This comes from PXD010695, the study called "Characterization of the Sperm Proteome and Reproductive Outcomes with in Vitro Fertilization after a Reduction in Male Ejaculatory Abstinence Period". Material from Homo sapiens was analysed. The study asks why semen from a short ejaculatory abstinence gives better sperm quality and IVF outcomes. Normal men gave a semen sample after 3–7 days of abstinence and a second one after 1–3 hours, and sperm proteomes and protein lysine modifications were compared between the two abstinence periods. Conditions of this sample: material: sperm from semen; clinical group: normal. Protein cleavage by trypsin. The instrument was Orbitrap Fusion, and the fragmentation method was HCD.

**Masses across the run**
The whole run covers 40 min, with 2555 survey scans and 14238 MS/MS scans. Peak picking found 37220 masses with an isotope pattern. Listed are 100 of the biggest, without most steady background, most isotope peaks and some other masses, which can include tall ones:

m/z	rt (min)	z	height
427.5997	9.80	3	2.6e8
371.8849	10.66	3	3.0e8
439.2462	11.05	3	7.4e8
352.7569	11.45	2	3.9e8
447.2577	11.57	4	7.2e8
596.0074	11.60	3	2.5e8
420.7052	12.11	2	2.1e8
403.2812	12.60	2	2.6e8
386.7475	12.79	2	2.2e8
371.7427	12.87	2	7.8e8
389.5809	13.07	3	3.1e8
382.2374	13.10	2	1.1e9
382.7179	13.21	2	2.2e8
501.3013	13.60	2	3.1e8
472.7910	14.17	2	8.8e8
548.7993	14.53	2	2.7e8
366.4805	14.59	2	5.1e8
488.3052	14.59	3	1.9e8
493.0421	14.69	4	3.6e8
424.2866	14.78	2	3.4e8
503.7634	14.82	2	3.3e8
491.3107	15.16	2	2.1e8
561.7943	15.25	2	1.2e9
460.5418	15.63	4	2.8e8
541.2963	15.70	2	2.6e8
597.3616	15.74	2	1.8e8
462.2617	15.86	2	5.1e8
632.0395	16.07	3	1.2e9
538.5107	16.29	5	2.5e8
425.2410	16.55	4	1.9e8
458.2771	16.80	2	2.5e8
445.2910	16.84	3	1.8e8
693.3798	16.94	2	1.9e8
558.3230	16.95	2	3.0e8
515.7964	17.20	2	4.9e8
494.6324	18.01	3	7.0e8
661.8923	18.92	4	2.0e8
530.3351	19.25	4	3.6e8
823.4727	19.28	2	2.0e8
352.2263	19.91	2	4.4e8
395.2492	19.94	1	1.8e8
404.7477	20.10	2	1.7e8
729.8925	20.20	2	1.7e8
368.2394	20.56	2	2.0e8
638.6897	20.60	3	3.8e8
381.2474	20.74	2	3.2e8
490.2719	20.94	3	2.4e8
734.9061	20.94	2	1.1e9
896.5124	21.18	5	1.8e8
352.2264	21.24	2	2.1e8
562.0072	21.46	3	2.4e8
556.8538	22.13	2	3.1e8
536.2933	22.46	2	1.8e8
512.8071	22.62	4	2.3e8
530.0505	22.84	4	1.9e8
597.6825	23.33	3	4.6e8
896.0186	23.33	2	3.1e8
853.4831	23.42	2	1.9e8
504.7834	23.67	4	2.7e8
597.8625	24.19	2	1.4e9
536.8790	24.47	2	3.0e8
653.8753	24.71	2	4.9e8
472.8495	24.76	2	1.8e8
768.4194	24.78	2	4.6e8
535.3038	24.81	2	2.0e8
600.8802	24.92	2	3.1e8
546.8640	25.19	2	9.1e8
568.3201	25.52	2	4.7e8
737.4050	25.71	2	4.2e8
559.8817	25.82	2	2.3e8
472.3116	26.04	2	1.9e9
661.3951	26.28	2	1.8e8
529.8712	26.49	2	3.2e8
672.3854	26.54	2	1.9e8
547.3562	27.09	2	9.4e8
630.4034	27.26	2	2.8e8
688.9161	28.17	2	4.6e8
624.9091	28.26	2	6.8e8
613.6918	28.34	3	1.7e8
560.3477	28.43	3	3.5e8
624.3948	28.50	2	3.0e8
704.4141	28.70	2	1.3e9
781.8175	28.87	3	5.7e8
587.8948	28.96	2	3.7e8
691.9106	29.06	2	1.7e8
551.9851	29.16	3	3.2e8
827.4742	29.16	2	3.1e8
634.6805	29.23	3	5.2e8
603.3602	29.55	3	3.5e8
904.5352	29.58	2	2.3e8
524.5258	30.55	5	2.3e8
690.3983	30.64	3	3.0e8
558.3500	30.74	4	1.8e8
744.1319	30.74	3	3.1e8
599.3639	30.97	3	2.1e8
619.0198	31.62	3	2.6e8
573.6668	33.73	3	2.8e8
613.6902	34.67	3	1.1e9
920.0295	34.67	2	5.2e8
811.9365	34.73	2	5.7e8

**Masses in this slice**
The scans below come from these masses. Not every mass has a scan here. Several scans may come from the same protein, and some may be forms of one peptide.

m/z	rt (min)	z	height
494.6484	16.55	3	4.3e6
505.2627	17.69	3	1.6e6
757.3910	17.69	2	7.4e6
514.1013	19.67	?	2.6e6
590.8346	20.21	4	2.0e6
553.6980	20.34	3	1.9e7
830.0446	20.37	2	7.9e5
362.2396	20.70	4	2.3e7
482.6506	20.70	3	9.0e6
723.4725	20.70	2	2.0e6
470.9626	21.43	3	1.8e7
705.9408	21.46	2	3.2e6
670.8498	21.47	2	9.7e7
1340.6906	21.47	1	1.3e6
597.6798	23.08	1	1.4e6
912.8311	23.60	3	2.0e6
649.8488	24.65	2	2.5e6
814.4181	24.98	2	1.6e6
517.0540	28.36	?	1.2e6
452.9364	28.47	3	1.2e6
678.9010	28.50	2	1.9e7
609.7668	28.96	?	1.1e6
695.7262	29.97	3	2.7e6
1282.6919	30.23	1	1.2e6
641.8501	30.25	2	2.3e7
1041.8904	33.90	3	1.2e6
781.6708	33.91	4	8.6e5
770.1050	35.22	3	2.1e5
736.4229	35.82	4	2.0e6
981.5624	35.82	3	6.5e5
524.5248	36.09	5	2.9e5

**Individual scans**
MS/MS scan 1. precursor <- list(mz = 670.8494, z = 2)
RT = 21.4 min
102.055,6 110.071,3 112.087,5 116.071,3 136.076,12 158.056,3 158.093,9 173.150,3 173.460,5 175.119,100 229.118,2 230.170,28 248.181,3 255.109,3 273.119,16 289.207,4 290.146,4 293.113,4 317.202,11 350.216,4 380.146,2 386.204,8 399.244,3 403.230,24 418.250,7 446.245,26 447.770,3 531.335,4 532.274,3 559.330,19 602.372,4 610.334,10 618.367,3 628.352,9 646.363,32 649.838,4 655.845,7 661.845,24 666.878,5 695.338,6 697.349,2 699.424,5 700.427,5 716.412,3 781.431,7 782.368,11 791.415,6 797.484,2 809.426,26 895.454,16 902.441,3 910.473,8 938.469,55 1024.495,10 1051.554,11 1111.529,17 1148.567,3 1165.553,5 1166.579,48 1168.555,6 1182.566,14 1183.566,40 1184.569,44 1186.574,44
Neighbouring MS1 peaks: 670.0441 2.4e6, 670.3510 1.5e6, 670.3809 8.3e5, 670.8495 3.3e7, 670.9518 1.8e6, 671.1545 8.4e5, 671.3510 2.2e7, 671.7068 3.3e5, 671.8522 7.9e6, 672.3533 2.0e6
Fragment annotation: imm. E at 102.06, imm. R-NH3 at 112.09, imm. Y at 136.08, y1-NH3 at 158.09, y1 at 175.12, internal LD at 229.12, cleaved tag at 230.17, y2-NH3 at 273.12, a1 at 289.21, y2 at 290.15, internal YE at 293.11, b1 at 317.20, internal SYE at 380.15, y3-NH3 at 386.20, y3 at 403.23, a2 at 418.25, b2 at 446.25, a3 at 531.34, y4 at 532.27, b3 at 559.33, a4 at 618.37, b4-H2O at 628.35, b4 at 646.36, p-H2O^2+ at 661.85, y5 at 695.34, a5 at 781.43, y6 at 782.37, b5-H2O at 791.42, b5 at 809.43, y7 at 895.45, a6 at 910.47, b6 at 938.47, y8 at 1024.50, b7 at 1051.55, b8-H2O at 1148.57, b8 at 1166.58
Leading candidate: (tmt)-SELSYELDR
Match probability: 0.99

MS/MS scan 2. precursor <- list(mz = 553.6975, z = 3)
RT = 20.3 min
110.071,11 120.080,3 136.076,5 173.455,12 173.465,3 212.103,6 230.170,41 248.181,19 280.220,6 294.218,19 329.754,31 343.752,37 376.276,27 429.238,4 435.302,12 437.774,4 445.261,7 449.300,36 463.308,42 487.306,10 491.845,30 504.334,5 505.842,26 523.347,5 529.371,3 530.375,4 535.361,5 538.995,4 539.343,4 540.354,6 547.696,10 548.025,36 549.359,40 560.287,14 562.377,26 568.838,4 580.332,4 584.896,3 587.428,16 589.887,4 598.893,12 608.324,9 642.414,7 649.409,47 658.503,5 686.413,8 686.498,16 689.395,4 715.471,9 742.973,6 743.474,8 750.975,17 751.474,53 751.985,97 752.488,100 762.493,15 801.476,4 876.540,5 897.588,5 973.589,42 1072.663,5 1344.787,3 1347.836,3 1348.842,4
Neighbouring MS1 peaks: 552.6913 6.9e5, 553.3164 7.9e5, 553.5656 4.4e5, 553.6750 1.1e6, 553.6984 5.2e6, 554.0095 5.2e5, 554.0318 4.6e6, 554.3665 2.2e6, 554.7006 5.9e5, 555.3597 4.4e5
Fragment annotation: internal PN at 212.10, cleaved tag at 230.17, b1^2+ at 294.22, b2^2+ at 343.75, y1 at 376.28, b4^2+ at 449.30, y2 at 463.31, b5^2+ at 505.84, b6-H2O^2+ at 540.35, p-H2O^3+ at 547.70, p-NH3^3+ at 548.03, b6^2+ at 549.36, y3 at 562.38, b1 at 587.43, b7-H2O^2+ at 589.89, b7^2+ at 598.89, b8^2+ at 642.41, y4 at 649.41, a2 at 658.50, b2 at 686.50, y5 at 762.49, y6 at 876.54, b4 at 897.59, y7 at 973.59, y8 at 1072.66
Leading candidate: (tmt)-K(tmt)VPNLSVSK(tmt)
Match probability: 0.99

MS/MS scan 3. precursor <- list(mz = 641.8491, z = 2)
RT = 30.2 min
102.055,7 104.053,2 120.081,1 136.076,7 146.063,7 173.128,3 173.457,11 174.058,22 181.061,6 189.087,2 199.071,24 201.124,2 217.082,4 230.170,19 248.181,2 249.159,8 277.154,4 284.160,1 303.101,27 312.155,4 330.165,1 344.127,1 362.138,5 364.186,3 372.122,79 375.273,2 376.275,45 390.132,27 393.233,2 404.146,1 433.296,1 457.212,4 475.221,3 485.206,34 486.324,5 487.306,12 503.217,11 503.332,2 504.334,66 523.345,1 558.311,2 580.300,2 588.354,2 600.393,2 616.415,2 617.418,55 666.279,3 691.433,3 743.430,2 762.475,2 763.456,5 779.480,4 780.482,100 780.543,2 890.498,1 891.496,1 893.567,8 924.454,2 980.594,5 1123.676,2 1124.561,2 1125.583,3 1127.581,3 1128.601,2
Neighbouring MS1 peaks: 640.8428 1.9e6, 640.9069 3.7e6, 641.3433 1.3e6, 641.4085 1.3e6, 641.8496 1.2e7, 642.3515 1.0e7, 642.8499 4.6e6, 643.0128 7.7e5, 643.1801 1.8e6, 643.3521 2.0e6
Fragment annotation: imm. E at 102.06, imm. M at 104.05, imm. Y at 136.08, a1 at 146.06, internal SI-CO at 173.13, b1 at 174.06, internal ES-CO at 189.09, internal ES-H2O at 199.07, internal SI at 201.12, internal ES at 217.08, cleaved tag at 230.17, internal IY-CO at 249.16, internal IY at 277.15, b2 at 303.10, internal ESI-H2O at 312.16, internal ESI at 330.17, a3 at 362.14, internal SIY at 364.19, b3-H2O at 372.12, y1 at 376.28, b3 at 390.13, a4 at 475.22, b4-H2O at 485.21, y2-H2O at 486.32, y2-NH3 at 487.31, b4 at 503.22, y2 at 504.33, y3-NH3 at 600.39, y3 at 617.42, b5 at 666.28, y4-H2O at 762.48, y4-NH3 at 763.46, y4 at 780.48, y5 at 893.57, y6 at 980.59
Leading candidate: (ac)-MESIYLQK(tmt)
Match probability: 0.99

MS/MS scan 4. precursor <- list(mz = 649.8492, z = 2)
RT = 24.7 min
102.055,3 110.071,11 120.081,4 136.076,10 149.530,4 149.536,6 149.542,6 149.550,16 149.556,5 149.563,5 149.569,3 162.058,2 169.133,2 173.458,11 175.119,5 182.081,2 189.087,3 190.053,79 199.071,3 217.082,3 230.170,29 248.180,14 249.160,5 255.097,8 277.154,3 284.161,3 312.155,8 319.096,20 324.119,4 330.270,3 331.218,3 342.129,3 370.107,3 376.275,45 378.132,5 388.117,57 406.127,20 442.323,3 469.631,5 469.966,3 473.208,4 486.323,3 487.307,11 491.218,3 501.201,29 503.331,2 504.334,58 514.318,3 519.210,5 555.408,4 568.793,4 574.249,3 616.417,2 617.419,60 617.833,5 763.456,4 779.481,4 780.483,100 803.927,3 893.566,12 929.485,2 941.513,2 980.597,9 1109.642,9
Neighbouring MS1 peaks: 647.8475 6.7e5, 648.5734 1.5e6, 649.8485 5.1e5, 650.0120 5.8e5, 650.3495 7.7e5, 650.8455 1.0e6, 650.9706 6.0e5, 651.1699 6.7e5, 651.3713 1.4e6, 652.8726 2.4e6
Against scan 3, this peptide measures about 16.00 Da heavier. Shared peaks include that scan's y1, y2, y3, y4, y5 and y6. Moved by the same mass: scan 3's b1 to 190.05, b2 to 319.10, b3 to 406.13, b4 to 519.21.
Fragment annotation: imm. E at 102.06, imm. Y at 136.08, a1 at 162.06, internal ES-CO at 189.09, b1 at 190.05, internal ES-H2O at 199.07, internal ES at 217.08, cleaved tag at 230.17, internal IY-CO at 249.16, b2-CH4SO at 255.10, internal IY at 277.15, b2 at 319.10, b3-CH4SO at 342.13, y1 at 376.28, a3 at 378.13, b3-H2O at 388.12, b3 at 406.13, y2-H2O at 486.32, y2-NH3 at 487.31, a4 at 491.22, b4-H2O at 501.20, y2 at 504.33, b4 at 519.21, y3 at 617.42, y4-NH3 at 763.46, y4 at 780.48, y5 at 893.57, y6 at 980.60, y7 at 1109.64
Leading candidate: (ac)-M(ox)ESIYLQK(tmt)
Match probability: 0.99

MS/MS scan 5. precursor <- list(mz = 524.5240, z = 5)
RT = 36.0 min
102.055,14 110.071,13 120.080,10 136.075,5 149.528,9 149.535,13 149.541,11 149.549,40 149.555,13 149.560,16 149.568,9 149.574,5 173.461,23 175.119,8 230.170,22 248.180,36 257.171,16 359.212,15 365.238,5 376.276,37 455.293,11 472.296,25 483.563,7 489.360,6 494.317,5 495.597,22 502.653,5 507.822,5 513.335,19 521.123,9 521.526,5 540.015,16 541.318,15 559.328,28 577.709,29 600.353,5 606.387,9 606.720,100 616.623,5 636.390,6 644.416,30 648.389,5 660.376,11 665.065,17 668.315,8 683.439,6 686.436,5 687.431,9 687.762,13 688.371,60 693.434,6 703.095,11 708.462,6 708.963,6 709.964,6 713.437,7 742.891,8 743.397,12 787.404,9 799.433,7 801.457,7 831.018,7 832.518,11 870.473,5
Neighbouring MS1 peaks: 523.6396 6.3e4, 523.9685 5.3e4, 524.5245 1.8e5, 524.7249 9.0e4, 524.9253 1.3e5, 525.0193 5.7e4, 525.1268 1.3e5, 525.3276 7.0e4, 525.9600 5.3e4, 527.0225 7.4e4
Fragment annotation: none made
Leading candidate: unidentified

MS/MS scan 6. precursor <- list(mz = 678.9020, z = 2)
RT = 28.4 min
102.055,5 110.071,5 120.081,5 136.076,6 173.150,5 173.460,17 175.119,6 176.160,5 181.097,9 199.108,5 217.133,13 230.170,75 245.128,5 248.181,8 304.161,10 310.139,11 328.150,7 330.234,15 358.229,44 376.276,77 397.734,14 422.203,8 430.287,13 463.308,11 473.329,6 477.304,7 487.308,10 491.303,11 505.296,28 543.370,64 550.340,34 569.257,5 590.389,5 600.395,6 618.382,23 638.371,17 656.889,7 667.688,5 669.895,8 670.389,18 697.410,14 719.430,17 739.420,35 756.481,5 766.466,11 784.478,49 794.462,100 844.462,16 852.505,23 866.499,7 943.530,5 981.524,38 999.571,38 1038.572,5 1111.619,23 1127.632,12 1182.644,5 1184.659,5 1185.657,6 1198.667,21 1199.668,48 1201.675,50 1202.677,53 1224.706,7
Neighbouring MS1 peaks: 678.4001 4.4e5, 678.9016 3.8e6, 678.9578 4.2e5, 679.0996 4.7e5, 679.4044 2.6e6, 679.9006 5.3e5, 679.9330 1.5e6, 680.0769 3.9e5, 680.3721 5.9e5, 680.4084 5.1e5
Fragment annotation: imm. F at 120.08, cleaved tag at 230.17, a1 at 330.23, b1 at 358.23, y1 at 376.28, a2 at 477.30, y2 at 491.30, b2 at 505.30, a3 at 590.39, b3 at 618.38, y3 at 638.37, p-H2O^2+ at 669.90, p-NH3^2+ at 670.39, b4 at 719.43, y4 at 739.42, y5 at 852.51, b5 at 866.50, b6 at 981.52, y6 at 999.57
Leading candidate: (tmt)-QFLTFDK(tmt)
Match probability: 0.99

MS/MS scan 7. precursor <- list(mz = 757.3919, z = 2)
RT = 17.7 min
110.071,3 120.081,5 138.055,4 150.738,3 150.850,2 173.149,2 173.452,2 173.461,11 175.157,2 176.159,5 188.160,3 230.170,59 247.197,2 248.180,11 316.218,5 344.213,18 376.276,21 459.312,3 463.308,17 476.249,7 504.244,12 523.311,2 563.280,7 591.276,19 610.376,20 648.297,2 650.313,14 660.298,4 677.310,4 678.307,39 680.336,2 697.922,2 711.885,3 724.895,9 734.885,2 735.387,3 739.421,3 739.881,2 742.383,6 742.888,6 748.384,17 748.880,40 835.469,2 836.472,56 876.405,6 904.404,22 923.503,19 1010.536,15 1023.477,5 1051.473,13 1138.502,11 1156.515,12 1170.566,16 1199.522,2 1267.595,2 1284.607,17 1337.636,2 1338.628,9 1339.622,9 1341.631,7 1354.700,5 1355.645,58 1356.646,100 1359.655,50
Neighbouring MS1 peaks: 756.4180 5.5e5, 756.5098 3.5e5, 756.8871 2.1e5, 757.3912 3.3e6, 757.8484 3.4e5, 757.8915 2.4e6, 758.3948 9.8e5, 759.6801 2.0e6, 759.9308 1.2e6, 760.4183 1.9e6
Fragment annotation: imm. F at 120.08, cleaved tag at 230.17, a1 at 316.22, b1 at 344.21, y1 at 376.28, y2 at 463.31, a2 at 476.25, b2 at 504.24, a3 at 563.28, b3 at 591.28, y3 at 610.38, a4 at 650.31, b4-H2O at 660.30, b4 at 678.31, y4 at 739.42, p-H2O^2+ at 748.38, p-NH3^2+ at 748.88, y5 at 836.47, a6 at 876.41, b6 at 904.40, y6 at 923.50, y7 at 1010.54, a7 at 1023.48, b7 at 1051.47, b8 at 1138.50, y8 at 1170.57
Leading candidate: (tmt)-NC(cam)SSPEFSK(tmt)
Match probability: 0.99

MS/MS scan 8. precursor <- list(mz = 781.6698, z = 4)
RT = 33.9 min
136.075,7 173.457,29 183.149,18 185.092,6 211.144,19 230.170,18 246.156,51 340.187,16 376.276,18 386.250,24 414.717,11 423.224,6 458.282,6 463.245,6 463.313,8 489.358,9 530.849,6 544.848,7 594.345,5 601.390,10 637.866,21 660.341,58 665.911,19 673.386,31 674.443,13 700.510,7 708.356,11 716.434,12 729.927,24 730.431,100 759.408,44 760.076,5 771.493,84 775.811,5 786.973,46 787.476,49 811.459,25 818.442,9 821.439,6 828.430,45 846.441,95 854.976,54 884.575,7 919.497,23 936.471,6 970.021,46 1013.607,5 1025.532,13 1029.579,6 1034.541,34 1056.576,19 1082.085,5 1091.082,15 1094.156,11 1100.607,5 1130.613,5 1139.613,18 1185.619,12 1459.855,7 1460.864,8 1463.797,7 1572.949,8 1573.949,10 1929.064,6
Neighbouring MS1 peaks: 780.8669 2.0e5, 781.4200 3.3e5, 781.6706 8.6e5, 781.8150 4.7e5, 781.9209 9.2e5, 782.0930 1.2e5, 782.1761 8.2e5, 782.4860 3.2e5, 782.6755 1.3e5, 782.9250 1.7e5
Fragment annotation: imm. Y at 136.08, internal PL-CO at 183.15, internal SP at 185.09, internal PL at 211.14, cleaved tag at 230.17, y2 at 246.16, internal PLE at 340.19, b2 at 458.28, y8^2+ at 594.35, y9^2+ at 637.87, b4 at 660.34, y10^2+ at 673.39, y11^2+ at 729.93, b5 at 759.41, y18^3+ at 760.08, y12^2+ at 811.46, a6 at 818.44, b6-H2O at 828.43, b6 at 846.44, y13^2+ at 854.98, y14^2+ at 919.50, y15^2+ at 970.02, y16-H2O^2+ at 1025.53, y16^2+ at 1034.54, b8 at 1056.58, y17-H2O^2+ at 1082.09, y17^2+ at 1091.08, y18-H2O^2+ at 1130.61, y18^2+ at 1139.61, b9 at 1185.62
Leading candidate: (tmt)-LDSDVSPLETESYLASLK(tmt)ENIDAR
Match probability: 0.99
Probably mixed in: (tmt)-LK(tmt)PQYLEELPGQLK(tmt) (3+), giving y1 at 376.28, y2 at 489.36, y4 at 674.44, b2 at 700.51, y5 at 771.49, y6 at 884.58, b8 at 1459.86, b9 at 1572.95

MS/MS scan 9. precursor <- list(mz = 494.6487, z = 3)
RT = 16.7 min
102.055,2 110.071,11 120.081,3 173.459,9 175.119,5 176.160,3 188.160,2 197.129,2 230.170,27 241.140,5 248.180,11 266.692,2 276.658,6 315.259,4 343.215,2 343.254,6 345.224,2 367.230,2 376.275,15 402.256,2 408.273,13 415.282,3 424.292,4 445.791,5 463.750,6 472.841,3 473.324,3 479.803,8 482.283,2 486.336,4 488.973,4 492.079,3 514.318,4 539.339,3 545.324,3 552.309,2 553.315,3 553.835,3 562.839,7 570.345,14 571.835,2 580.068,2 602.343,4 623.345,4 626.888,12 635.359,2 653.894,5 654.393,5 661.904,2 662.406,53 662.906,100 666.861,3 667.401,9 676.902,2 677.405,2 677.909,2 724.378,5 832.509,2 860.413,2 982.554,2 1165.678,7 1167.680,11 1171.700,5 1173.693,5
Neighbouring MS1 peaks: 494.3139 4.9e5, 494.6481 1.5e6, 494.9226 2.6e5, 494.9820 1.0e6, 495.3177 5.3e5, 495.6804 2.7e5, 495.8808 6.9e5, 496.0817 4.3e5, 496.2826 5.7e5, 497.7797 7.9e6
Fragment annotation: cleaved tag at 230.17, a1 at 315.26, b1 at 343.25, y1 at 376.28, b3^2+ at 408.27, p-NH3^3+ at 488.97, b6-NH3^2+ at 545.32, b6^2+ at 553.84, y6^2+ at 570.35, y4 at 667.40
Leading candidate: (tmt)-LK(tmt)DAYGK(tmt)
Match probability: 0.60
Other contenders: other (prob. 0.40)

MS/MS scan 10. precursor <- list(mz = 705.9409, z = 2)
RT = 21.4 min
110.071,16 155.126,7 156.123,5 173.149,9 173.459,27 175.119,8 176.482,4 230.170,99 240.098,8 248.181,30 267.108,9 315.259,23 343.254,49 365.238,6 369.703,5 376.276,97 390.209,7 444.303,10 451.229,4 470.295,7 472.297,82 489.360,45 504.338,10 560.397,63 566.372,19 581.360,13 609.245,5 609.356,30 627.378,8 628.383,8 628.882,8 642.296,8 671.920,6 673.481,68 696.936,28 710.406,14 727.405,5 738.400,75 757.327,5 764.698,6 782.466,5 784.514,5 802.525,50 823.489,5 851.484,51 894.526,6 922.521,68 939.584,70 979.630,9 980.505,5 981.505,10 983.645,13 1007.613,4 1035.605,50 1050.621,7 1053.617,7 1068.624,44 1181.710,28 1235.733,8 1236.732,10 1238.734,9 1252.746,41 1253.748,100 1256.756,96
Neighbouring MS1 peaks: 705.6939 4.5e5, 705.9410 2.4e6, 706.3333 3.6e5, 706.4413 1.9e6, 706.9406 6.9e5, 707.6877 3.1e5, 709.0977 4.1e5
Fragment annotation: imm. H at 110.07, cleaved tag at 230.17, internal EH at 267.11, a1 at 315.26, b1 at 343.25, b4^2+ at 369.70, y1 at 376.28, a2 at 444.30, internal HELA at 451.23, y6^2+ at 470.30, b2 at 472.30, y2 at 489.36, y3 at 560.40, a3 at 581.36, b3 at 609.36, y4 at 673.48, p-H2O^2+ at 696.94, a4 at 710.41, b4 at 738.40, y5-H2O at 784.51, y5 at 802.53, a5 at 823.49, b5 at 851.48, a6 at 894.53, b6 at 922.52, y6 at 939.58, a7 at 1007.61, b7 at 1035.61, y7-H2O at 1050.62, y7 at 1068.62
Leading candidate: (tmt)-LEHELAIK(tmt)
Match probability: 0.99

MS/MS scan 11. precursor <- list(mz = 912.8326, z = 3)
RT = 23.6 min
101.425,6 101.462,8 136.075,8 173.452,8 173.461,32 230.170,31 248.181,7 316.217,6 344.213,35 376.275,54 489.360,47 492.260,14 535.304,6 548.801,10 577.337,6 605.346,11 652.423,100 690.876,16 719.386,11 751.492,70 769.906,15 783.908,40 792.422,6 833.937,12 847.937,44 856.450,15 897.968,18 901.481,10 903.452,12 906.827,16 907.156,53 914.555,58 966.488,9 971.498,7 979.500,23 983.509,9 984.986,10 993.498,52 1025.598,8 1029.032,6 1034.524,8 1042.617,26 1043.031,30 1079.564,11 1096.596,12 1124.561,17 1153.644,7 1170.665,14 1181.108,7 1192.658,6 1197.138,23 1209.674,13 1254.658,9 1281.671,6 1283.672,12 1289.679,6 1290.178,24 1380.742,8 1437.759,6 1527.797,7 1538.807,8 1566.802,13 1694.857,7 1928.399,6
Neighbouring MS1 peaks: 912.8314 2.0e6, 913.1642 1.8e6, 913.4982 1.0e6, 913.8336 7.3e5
Fragment annotation: imm. Y at 136.08, cleaved tag at 230.17, a1 at 316.22, b1 at 344.21, y1 at 376.28, y2 at 489.36, b6^2+ at 492.26, b7^2+ at 548.80, b8^2+ at 605.35, y3 at 652.42, b10^2+ at 690.88, b11^2+ at 719.39, y4 at 751.49, b12^2+ at 783.91, b13^2+ at 847.94, b14-NH3^2+ at 903.45, p-H2O^3+ at 906.83, p-NH3^3+ at 907.16, y5 at 914.56, b6-NH3 at 966.49, b6 at 983.51, b15-NH3^2+ at 984.99, b15^2+ at 993.50, b16-NH3^2+ at 1034.52, y6 at 1042.62, b16^2+ at 1043.03, b7-NH3 at 1079.56, b7 at 1096.60, b17^2+ at 1124.56, y7-NH3 at 1153.64, y7 at 1170.67, b18^2+ at 1181.11, b8-NH3 at 1192.66, y18^2+ at 1197.14, b8 at 1209.67, b10 at 1380.74, b11 at 1437.76, y11 at 1527.80, a12 at 1538.81, b12 at 1566.80, b13 at 1694.86
Leading candidate: (tmt)-NPQREEIIGNGEQQYVYLK(tmt)
Match probability: 0.99

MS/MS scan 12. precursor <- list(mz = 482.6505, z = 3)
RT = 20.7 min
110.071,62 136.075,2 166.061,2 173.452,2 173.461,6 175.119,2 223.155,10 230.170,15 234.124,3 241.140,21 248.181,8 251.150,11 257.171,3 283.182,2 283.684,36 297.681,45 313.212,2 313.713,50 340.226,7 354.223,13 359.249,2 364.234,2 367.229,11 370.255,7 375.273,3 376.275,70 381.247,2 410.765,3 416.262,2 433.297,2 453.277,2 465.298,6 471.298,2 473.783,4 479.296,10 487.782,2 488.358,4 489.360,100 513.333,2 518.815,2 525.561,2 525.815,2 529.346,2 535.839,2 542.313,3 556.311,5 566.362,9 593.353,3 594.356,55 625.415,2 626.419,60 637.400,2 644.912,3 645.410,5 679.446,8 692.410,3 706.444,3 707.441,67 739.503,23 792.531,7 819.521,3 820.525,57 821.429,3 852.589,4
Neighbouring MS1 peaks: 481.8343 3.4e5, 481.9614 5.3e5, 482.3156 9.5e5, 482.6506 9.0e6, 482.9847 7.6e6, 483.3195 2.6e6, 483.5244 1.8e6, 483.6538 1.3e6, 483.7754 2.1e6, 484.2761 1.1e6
Fragment annotation: imm. H at 110.07, internal LH-CO at 223.16, cleaved tag at 230.17, b2^2+ at 241.14, internal LH at 251.15, b3^2+ at 297.68, y3^2+ at 313.71, b4^2+ at 354.22, y1-NH3 at 359.25, internal LLH at 364.23, b1 at 367.23, y4^2+ at 370.26, y1 at 376.28, b5^2+ at 410.77, a2 at 453.28, b6^2+ at 479.30, y2 at 489.36, b7^2+ at 535.84, a3 at 566.36, b3 at 594.36, y3 at 626.42, a4 at 679.45, b4 at 707.44, y4 at 739.50, a5 at 792.53, b5 at 820.53, y5 at 852.59
Leading candidate: (tmt)-HNLLLHLK(tmt)
Match probability: 0.99

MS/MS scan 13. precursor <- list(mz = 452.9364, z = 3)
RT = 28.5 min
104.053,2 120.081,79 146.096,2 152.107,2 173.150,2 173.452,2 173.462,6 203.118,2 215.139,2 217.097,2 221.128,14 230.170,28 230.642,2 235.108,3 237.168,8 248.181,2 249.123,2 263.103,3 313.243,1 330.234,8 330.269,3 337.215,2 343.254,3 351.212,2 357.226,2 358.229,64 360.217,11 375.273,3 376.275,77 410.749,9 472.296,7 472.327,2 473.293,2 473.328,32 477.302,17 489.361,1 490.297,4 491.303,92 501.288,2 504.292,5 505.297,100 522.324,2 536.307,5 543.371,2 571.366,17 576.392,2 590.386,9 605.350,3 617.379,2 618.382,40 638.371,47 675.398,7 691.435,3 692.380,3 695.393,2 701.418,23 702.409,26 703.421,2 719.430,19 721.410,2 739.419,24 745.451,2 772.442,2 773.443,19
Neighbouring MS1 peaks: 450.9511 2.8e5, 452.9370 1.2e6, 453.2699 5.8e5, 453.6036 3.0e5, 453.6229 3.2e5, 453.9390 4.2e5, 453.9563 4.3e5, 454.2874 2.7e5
Same neutral mass as scan 6, in a different charge state and at about the same time. Shared peaks include scan 6's b1, b2, b3, b4, y1, y2, y3 and y4.
Fragment annotation: imm. F at 120.08, internal LT at 215.14, internal TF-CO at 221.13, cleaved tag at 230.17, internal FD-CO at 235.11, internal TF at 249.12, internal FD at 263.10, a1 at 330.23, b1 at 358.23, y1 at 376.28, y2-H2O at 473.29, a2 at 477.30, y2 at 491.30, b2 at 505.30, a3 at 590.39, b3 at 618.38, y3 at 638.37, a4 at 691.44, b4-H2O at 701.42, b4-NH3 at 702.41, b4 at 719.43, y4-H2O at 721.41, y4 at 739.42
Leading candidate: (tmt)-QFLTFDK(tmt)
Match probability: 0.99

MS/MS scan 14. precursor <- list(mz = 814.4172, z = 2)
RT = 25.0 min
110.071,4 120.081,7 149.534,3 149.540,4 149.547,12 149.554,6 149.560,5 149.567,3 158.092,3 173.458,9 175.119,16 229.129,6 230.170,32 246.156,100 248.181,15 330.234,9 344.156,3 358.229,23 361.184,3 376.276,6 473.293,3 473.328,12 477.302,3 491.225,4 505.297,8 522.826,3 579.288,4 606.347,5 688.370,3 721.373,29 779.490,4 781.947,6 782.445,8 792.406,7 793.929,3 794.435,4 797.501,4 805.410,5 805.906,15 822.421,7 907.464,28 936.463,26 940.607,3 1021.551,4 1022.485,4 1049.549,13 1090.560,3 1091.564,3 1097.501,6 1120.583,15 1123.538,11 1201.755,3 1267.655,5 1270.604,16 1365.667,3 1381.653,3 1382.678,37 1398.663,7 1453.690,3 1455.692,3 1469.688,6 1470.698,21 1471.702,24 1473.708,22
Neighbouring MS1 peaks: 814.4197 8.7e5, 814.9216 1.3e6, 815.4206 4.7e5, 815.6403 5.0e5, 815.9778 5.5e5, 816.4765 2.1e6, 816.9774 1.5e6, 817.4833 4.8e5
Fragment annotation: imm. F at 120.08, y1-NH3 at 158.09, y1 at 175.12, y2-NH3 at 229.13, cleaved tag at 230.17, y2 at 246.16, a1 at 330.23, y3-NH3 at 344.16, b1 at 358.23, y3 at 361.18, a2 at 477.30, y4-NH3 at 491.23, b2 at 505.30, y5 at 579.29, b3 at 606.35, b4 at 721.37, p-H2O^2+ at 805.41, p-NH3^2+ at 805.91, b5 at 822.42, y8 at 907.46, b6 at 936.46, a7 at 1021.55, y9 at 1022.49, b7 at 1049.55, b8 at 1120.58, y10 at 1123.54, b9 at 1267.66, y11 at 1270.60, b10 at 1382.68
Leading candidate: (tmt)-QFTDTNLAFN(deam)AR
Match probability: 0.99

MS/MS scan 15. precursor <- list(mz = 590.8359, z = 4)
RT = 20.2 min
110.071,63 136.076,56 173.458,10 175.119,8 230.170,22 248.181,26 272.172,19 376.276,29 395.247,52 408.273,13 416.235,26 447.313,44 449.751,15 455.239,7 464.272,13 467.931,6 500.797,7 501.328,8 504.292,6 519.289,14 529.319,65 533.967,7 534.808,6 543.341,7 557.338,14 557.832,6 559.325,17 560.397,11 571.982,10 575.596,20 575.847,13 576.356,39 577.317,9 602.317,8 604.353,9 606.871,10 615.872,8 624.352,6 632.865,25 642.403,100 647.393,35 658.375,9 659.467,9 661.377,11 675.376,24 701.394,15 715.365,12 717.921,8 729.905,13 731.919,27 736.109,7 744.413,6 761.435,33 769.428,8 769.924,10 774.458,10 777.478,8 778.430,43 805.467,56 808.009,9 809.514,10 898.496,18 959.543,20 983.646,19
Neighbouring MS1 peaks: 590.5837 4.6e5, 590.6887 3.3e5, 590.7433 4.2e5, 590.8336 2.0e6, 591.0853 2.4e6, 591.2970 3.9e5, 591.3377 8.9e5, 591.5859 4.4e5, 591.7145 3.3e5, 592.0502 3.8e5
Fragment annotation: imm. H at 110.07, imm. Y at 136.08, cleaved tag at 230.17, y1 at 376.28, b2 at 416.24, y2 at 447.31, y6^2+ at 449.75, y11^3+ at 467.93, a3 at 501.33, y13^3+ at 519.29, b3 at 529.32, b13^3+ at 533.97, y3-NH3 at 559.33, b14^3+ at 571.98, y3 at 576.36, b9^2+ at 577.32, y9^2+ at 604.35, y10-NH3^2+ at 624.35, y10^2+ at 632.87, b4 at 642.40, y4 at 647.39, b11^2+ at 675.38, y11^2+ at 701.39, y12^2+ at 729.91, b12^2+ at 731.92, y5-NH3 at 744.41, y5 at 761.44, y13-H2O^2+ at 769.43, y13-NH3^2+ at 769.92, y13^2+ at 778.43, b5 at 805.47, y6 at 898.50, b7 at 959.54
Leading candidate: (tmt)-ADIIYPGHGPVIHNAEAK(tmt)
Match probability: 0.99

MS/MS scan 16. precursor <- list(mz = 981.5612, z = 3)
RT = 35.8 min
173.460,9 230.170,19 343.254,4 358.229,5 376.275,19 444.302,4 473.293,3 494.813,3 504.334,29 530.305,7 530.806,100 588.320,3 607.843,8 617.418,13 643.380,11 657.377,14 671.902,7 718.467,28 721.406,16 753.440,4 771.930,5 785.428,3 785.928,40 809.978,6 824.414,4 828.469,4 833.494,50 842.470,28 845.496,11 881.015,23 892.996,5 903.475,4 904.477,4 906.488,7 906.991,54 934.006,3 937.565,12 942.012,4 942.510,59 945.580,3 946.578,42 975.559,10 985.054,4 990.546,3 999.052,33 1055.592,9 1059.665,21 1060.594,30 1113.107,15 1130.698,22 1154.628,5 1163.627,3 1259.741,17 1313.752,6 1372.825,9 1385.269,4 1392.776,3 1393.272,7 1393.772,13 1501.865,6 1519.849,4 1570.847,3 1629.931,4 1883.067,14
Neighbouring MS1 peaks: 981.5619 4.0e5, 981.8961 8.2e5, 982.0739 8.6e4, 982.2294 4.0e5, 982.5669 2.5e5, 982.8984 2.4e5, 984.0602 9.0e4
Fragment annotation: cleaved tag at 230.17, b1 at 358.23, y1 at 376.28, b4^2+ at 473.29, y2 at 504.33, b5^2+ at 530.81, b3 at 588.32, b7^2+ at 607.84, y3 at 617.42, b8^2+ at 657.38, y4 at 718.47, b9^2+ at 721.41, b10^2+ at 785.93, y5 at 833.49, b11^2+ at 842.47, b12^2+ at 906.99, b13^2+ at 942.51, b4 at 945.58, y6 at 946.58, p-H2O^3+ at 975.56, b14-NH3^2+ at 990.55, b14^2+ at 999.05, b15^2+ at 1055.59, y7 at 1059.67, b5 at 1060.59, b16^2+ at 1113.11, y8 at 1130.70, b17-H2O^2+ at 1154.63, b17^2+ at 1163.63, y9 at 1259.74, b8 at 1313.75, y10 at 1372.83, y11 at 1501.87, b10 at 1570.85, y12 at 1629.93, y15 at 1883.07
Leading candidate: (tmt)-QTEK(tmt)DPGVQELEALIDTIQK(tmt)
Match probability: 0.99

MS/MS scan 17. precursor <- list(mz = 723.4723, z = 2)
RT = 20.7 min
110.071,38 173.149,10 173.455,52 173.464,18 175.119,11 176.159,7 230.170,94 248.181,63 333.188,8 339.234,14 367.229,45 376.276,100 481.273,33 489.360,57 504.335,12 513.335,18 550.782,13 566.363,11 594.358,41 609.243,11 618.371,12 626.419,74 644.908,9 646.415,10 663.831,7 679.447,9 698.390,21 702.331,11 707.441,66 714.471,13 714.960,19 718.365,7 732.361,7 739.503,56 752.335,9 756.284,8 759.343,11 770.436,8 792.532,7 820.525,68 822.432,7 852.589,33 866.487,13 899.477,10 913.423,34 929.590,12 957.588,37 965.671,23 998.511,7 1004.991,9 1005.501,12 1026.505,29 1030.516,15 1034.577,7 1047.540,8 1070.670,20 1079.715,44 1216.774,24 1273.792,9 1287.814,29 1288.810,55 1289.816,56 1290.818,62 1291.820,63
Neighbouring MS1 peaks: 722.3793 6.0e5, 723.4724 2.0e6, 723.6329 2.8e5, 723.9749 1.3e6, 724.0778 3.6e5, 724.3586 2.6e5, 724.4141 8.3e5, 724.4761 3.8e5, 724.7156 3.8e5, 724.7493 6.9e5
The same neutral mass as scan 12, in a different charge state and at about the same time. The peaks in common include that scan's b3, b4, b5, y1, y2, y3, y4 and y5.
Fragment annotation: imm. H at 110.07, cleaved tag at 230.17, a1 at 339.23, b1 at 367.23, y1 at 376.28, b2 at 481.27, y2 at 489.36, a3 at 566.36, b3 at 594.36, y3 at 626.42, a4 at 679.45, b4 at 707.44, p-H2O^2+ at 714.47, p-NH3^2+ at 714.96, y4 at 739.50, a5 at 792.53, b5 at 820.53, y5 at 852.59, a6 at 929.59, b6 at 957.59, y6 at 965.67, b7 at 1070.67, y7 at 1079.72
Leading candidate: (tmt)-HNLLLHLK(tmt)
Match probability: 0.99

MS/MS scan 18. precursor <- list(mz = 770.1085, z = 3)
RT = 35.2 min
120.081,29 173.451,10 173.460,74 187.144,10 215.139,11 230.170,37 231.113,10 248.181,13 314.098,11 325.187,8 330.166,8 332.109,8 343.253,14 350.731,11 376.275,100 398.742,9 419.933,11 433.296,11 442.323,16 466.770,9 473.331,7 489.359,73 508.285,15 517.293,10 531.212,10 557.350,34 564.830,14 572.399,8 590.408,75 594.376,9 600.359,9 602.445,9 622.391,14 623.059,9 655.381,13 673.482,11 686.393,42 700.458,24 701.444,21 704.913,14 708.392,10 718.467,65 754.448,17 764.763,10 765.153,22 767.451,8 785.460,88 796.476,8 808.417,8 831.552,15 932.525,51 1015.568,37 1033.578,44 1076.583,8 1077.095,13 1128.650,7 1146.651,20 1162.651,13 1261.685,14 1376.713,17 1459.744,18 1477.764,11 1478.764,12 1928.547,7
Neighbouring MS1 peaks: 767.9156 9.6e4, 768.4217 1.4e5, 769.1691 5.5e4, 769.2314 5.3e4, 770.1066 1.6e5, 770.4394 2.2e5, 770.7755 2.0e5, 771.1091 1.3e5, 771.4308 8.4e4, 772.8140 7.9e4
Fragment annotation: imm. F at 120.08, internal TI-CO at 187.14, internal TI at 215.14, cleaved tag at 230.17, internal DDT-H2O at 314.10, internal TID at 330.17, internal DDT at 332.11, b1 at 343.25, y4-H2O^2+ at 350.73, y1 at 376.28, b2 at 442.32, y2 at 489.36, b3 at 557.35, y3-H2O at 572.40, y3 at 590.41, b4 at 686.39, y4-H2O at 700.46, y4-NH3 at 701.44, y4 at 718.47, b5-H2O at 767.45, b5 at 785.46, y5 at 831.55, b6 at 932.53, b7-H2O at 1015.57, b7 at 1033.58, b8-H2O at 1128.65, b8 at 1146.65, y8 at 1162.65, b9 at 1261.69, b10 at 1376.71, b11-H2O at 1459.74, b11 at 1477.76, b11 isotope at 1478.76
Leading candidate: (tmt)-LVN(deam)EVFTIDDTLQTLK(tmt)
Match probability: 0.99

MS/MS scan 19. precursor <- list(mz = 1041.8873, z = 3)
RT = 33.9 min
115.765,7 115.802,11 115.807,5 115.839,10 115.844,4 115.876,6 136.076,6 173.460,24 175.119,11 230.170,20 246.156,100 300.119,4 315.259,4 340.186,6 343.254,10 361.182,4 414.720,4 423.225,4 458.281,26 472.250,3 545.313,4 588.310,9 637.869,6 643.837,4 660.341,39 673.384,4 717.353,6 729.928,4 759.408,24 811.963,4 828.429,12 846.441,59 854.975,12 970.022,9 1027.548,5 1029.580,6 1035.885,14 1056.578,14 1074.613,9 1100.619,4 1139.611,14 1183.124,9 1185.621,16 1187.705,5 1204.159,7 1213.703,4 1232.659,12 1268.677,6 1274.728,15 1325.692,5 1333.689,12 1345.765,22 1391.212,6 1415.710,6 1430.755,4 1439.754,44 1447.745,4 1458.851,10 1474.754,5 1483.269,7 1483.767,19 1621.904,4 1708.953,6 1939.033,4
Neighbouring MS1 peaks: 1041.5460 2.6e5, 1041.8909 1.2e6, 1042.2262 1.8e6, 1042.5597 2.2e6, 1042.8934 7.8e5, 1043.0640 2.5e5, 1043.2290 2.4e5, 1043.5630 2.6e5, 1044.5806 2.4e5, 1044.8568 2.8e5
Same neutral mass as scan 8, at another charge and at about the same time. The peaks in common include scan 8's b9, y2, y9^2+, y10^2+, y11^2+, y13^2+, y15^2+ and y18^2+.
Fragment annotation: imm. Y at 136.08, y1 at 175.12, cleaved tag at 230.17, y2 at 246.16, a1 at 315.26, internal PLE at 340.19, b1 at 343.25, y3 at 361.18, b2 at 458.28, b3 at 545.31, y5 at 588.31, y9^2+ at 637.87, b4 at 660.34, y10^2+ at 673.38, y6 at 717.35, y11^2+ at 729.93, b5 at 759.41, b6-H2O at 828.43, b6 at 846.44, y13^2+ at 854.98, y15^2+ at 970.02, p-H2O^3+ at 1035.89, b8 at 1056.58, y7 at 1074.61, y18^2+ at 1139.61, y19^2+ at 1183.12, b9 at 1185.62, y8 at 1187.71, b18^2+ at 1204.16, y20^2+ at 1232.66, b19^2+ at 1268.68, y9 at 1274.73, b20^2+ at 1325.69, y22^2+ at 1333.69, y10 at 1345.77, y23^2+ at 1391.21, b11 at 1415.71, b22-H2O^2+ at 1430.76, b22^2+ at 1439.75, y11 at 1458.85, y12 at 1621.90, y13 at 1708.95, y15 at 1939.03
Leading candidate: (tmt)-LDSDVSPLETESYLASLK(tmt)ENIDAR
Match probability: 0.99

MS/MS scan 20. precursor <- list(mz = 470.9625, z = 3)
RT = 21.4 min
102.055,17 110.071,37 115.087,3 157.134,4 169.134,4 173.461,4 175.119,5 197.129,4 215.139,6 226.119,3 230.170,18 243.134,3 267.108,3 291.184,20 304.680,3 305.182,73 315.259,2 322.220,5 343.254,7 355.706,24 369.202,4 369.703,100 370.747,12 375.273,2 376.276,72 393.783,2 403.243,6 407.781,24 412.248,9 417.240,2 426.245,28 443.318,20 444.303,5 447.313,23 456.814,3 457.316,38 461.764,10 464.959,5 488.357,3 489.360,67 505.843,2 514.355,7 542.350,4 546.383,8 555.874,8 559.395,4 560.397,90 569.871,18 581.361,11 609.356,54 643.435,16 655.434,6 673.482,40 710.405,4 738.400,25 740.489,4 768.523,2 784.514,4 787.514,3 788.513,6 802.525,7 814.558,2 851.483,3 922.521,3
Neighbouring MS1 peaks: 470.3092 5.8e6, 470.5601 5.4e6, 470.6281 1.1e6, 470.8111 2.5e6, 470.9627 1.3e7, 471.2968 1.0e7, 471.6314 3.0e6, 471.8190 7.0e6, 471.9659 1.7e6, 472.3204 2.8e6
The same neutral mass as scan 10, at another charge and at about the same time. Shared peaks include that scan's b4^2+, b5, b6, y1, y2, y3, y4 and y5.
Fragment annotation: imm. E at 102.06, imm. H at 110.07, internal EL-CO at 215.14, cleaved tag at 230.17, internal EL at 243.13, internal EH at 267.11, b3^2+ at 305.18, a1 at 315.26, b1 at 343.25, b4^2+ at 369.70, y1 at 376.28, b5-H2O^2+ at 417.24, b5^2+ at 426.25, a2 at 444.30, b6^2+ at 461.76, p-H2O^3+ at 464.96, y2 at 489.36, y3 at 560.40, a3 at 581.36, b3 at 609.36, y4 at 673.48, a4 at 710.41, b4 at 738.40, y5-H2O at 784.51, y5 at 802.53, b5 at 851.48, b6 at 922.52
Leading candidate: (tmt)-LEHELAIK(tmt)
Match probability: 0.99

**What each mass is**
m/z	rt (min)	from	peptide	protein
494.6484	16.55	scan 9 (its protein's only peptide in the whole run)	(tmt)-LK(tmt)DAYGK(tmt) (uncertain)	DZIP3, if the peptide is right (rests on one peptide)
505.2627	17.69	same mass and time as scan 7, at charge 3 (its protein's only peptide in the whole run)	(tmt)-NC(cam)SSPEFSK(tmt)	CPNE1 (rests on one peptide)
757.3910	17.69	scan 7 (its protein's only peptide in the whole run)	(tmt)-NC(cam)SSPEFSK(tmt)	CPNE1 (rests on one peptide)
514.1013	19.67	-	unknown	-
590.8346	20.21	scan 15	(tmt)-ADIIYPGHGPVIHNAEAK(tmt)	LACTB2
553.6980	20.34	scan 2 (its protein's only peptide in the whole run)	(tmt)-K(tmt)VPNLSVSK(tmt)	H1-6 (rests on one peptide)
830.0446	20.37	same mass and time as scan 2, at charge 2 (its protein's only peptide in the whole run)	(tmt)-K(tmt)VPNLSVSK(tmt)	H1-6 (rests on one peptide)
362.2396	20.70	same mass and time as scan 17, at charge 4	(tmt)-HNLLLHLK(tmt)	LACTB2
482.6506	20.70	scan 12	(tmt)-HNLLLHLK(tmt)	LACTB2
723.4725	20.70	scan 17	(tmt)-HNLLLHLK(tmt)	LACTB2
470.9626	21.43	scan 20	(tmt)-LEHELAIK(tmt)	TEKT5
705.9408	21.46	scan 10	(tmt)-LEHELAIK(tmt)	TEKT5
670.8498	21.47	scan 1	(tmt)-SELSYELDR	TEKT5
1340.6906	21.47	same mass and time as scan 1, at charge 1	(tmt)-SELSYELDR	TEKT5
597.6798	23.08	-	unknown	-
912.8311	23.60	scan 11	(tmt)-NPQREEIIGNGEQQYVYLK(tmt)	LACTB2
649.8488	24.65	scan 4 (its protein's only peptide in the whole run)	(ac)-M(ox)ESIYLQK(tmt)	DYDC1 (rests on one peptide)
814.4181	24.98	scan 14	(tmt)-QFTDTNLAFN(deam)AR	TEKT5
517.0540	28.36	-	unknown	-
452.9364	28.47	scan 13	(tmt)-QFLTFDK(tmt)	EFHC1
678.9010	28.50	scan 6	(tmt)-QFLTFDK(tmt)	EFHC1
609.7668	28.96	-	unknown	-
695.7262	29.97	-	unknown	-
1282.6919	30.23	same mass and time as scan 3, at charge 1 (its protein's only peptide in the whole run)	(ac)-MESIYLQK(tmt)	DYDC1 (rests on one peptide)
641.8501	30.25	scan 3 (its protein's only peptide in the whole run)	(ac)-MESIYLQK(tmt)	DYDC1 (rests on one peptide)
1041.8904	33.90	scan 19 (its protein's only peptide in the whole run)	(tmt)-LDSDVSPLETESYLASLK(tmt)ENIDAR	ROPN1L (rests on one peptide)
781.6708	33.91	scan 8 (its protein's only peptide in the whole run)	(tmt)-LDSDVSPLETESYLASLK(tmt)ENIDAR	ROPN1L (rests on one peptide)
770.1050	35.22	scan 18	(tmt)-LVN(deam)EVFTIDDTLQTLK(tmt)	TEKT5
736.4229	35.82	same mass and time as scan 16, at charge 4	(tmt)-QTEK(tmt)DPGVQELEALIDTIQK(tmt)	EFHC1
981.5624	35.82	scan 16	(tmt)-QTEK(tmt)DPGVQELEALIDTIQK(tmt)	EFHC1
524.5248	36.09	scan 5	unknown	-

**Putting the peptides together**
- Scans 1, 10, 14, 18 and 20: 4 peptides of Tektin-5 (TEKT5, Q96M29). These scans cover residues 153-161, 334-345, 415-430 and 450-457 of its 485 residues.
- Scans 6, 13 and 16: 2 peptides of EF-hand domain-containing protein 1 (EFHC1, Q5JVL4). These scans cover residues 234-240 and 549-568 of its 640 residues.
- Scans 11, 12, 15 and 17: 3 peptides of Endoribonuclease LACTB2 (LACTB2, Q53H82). These scans cover residues 107-125, 192-209 and 259-266 of its 288 residues.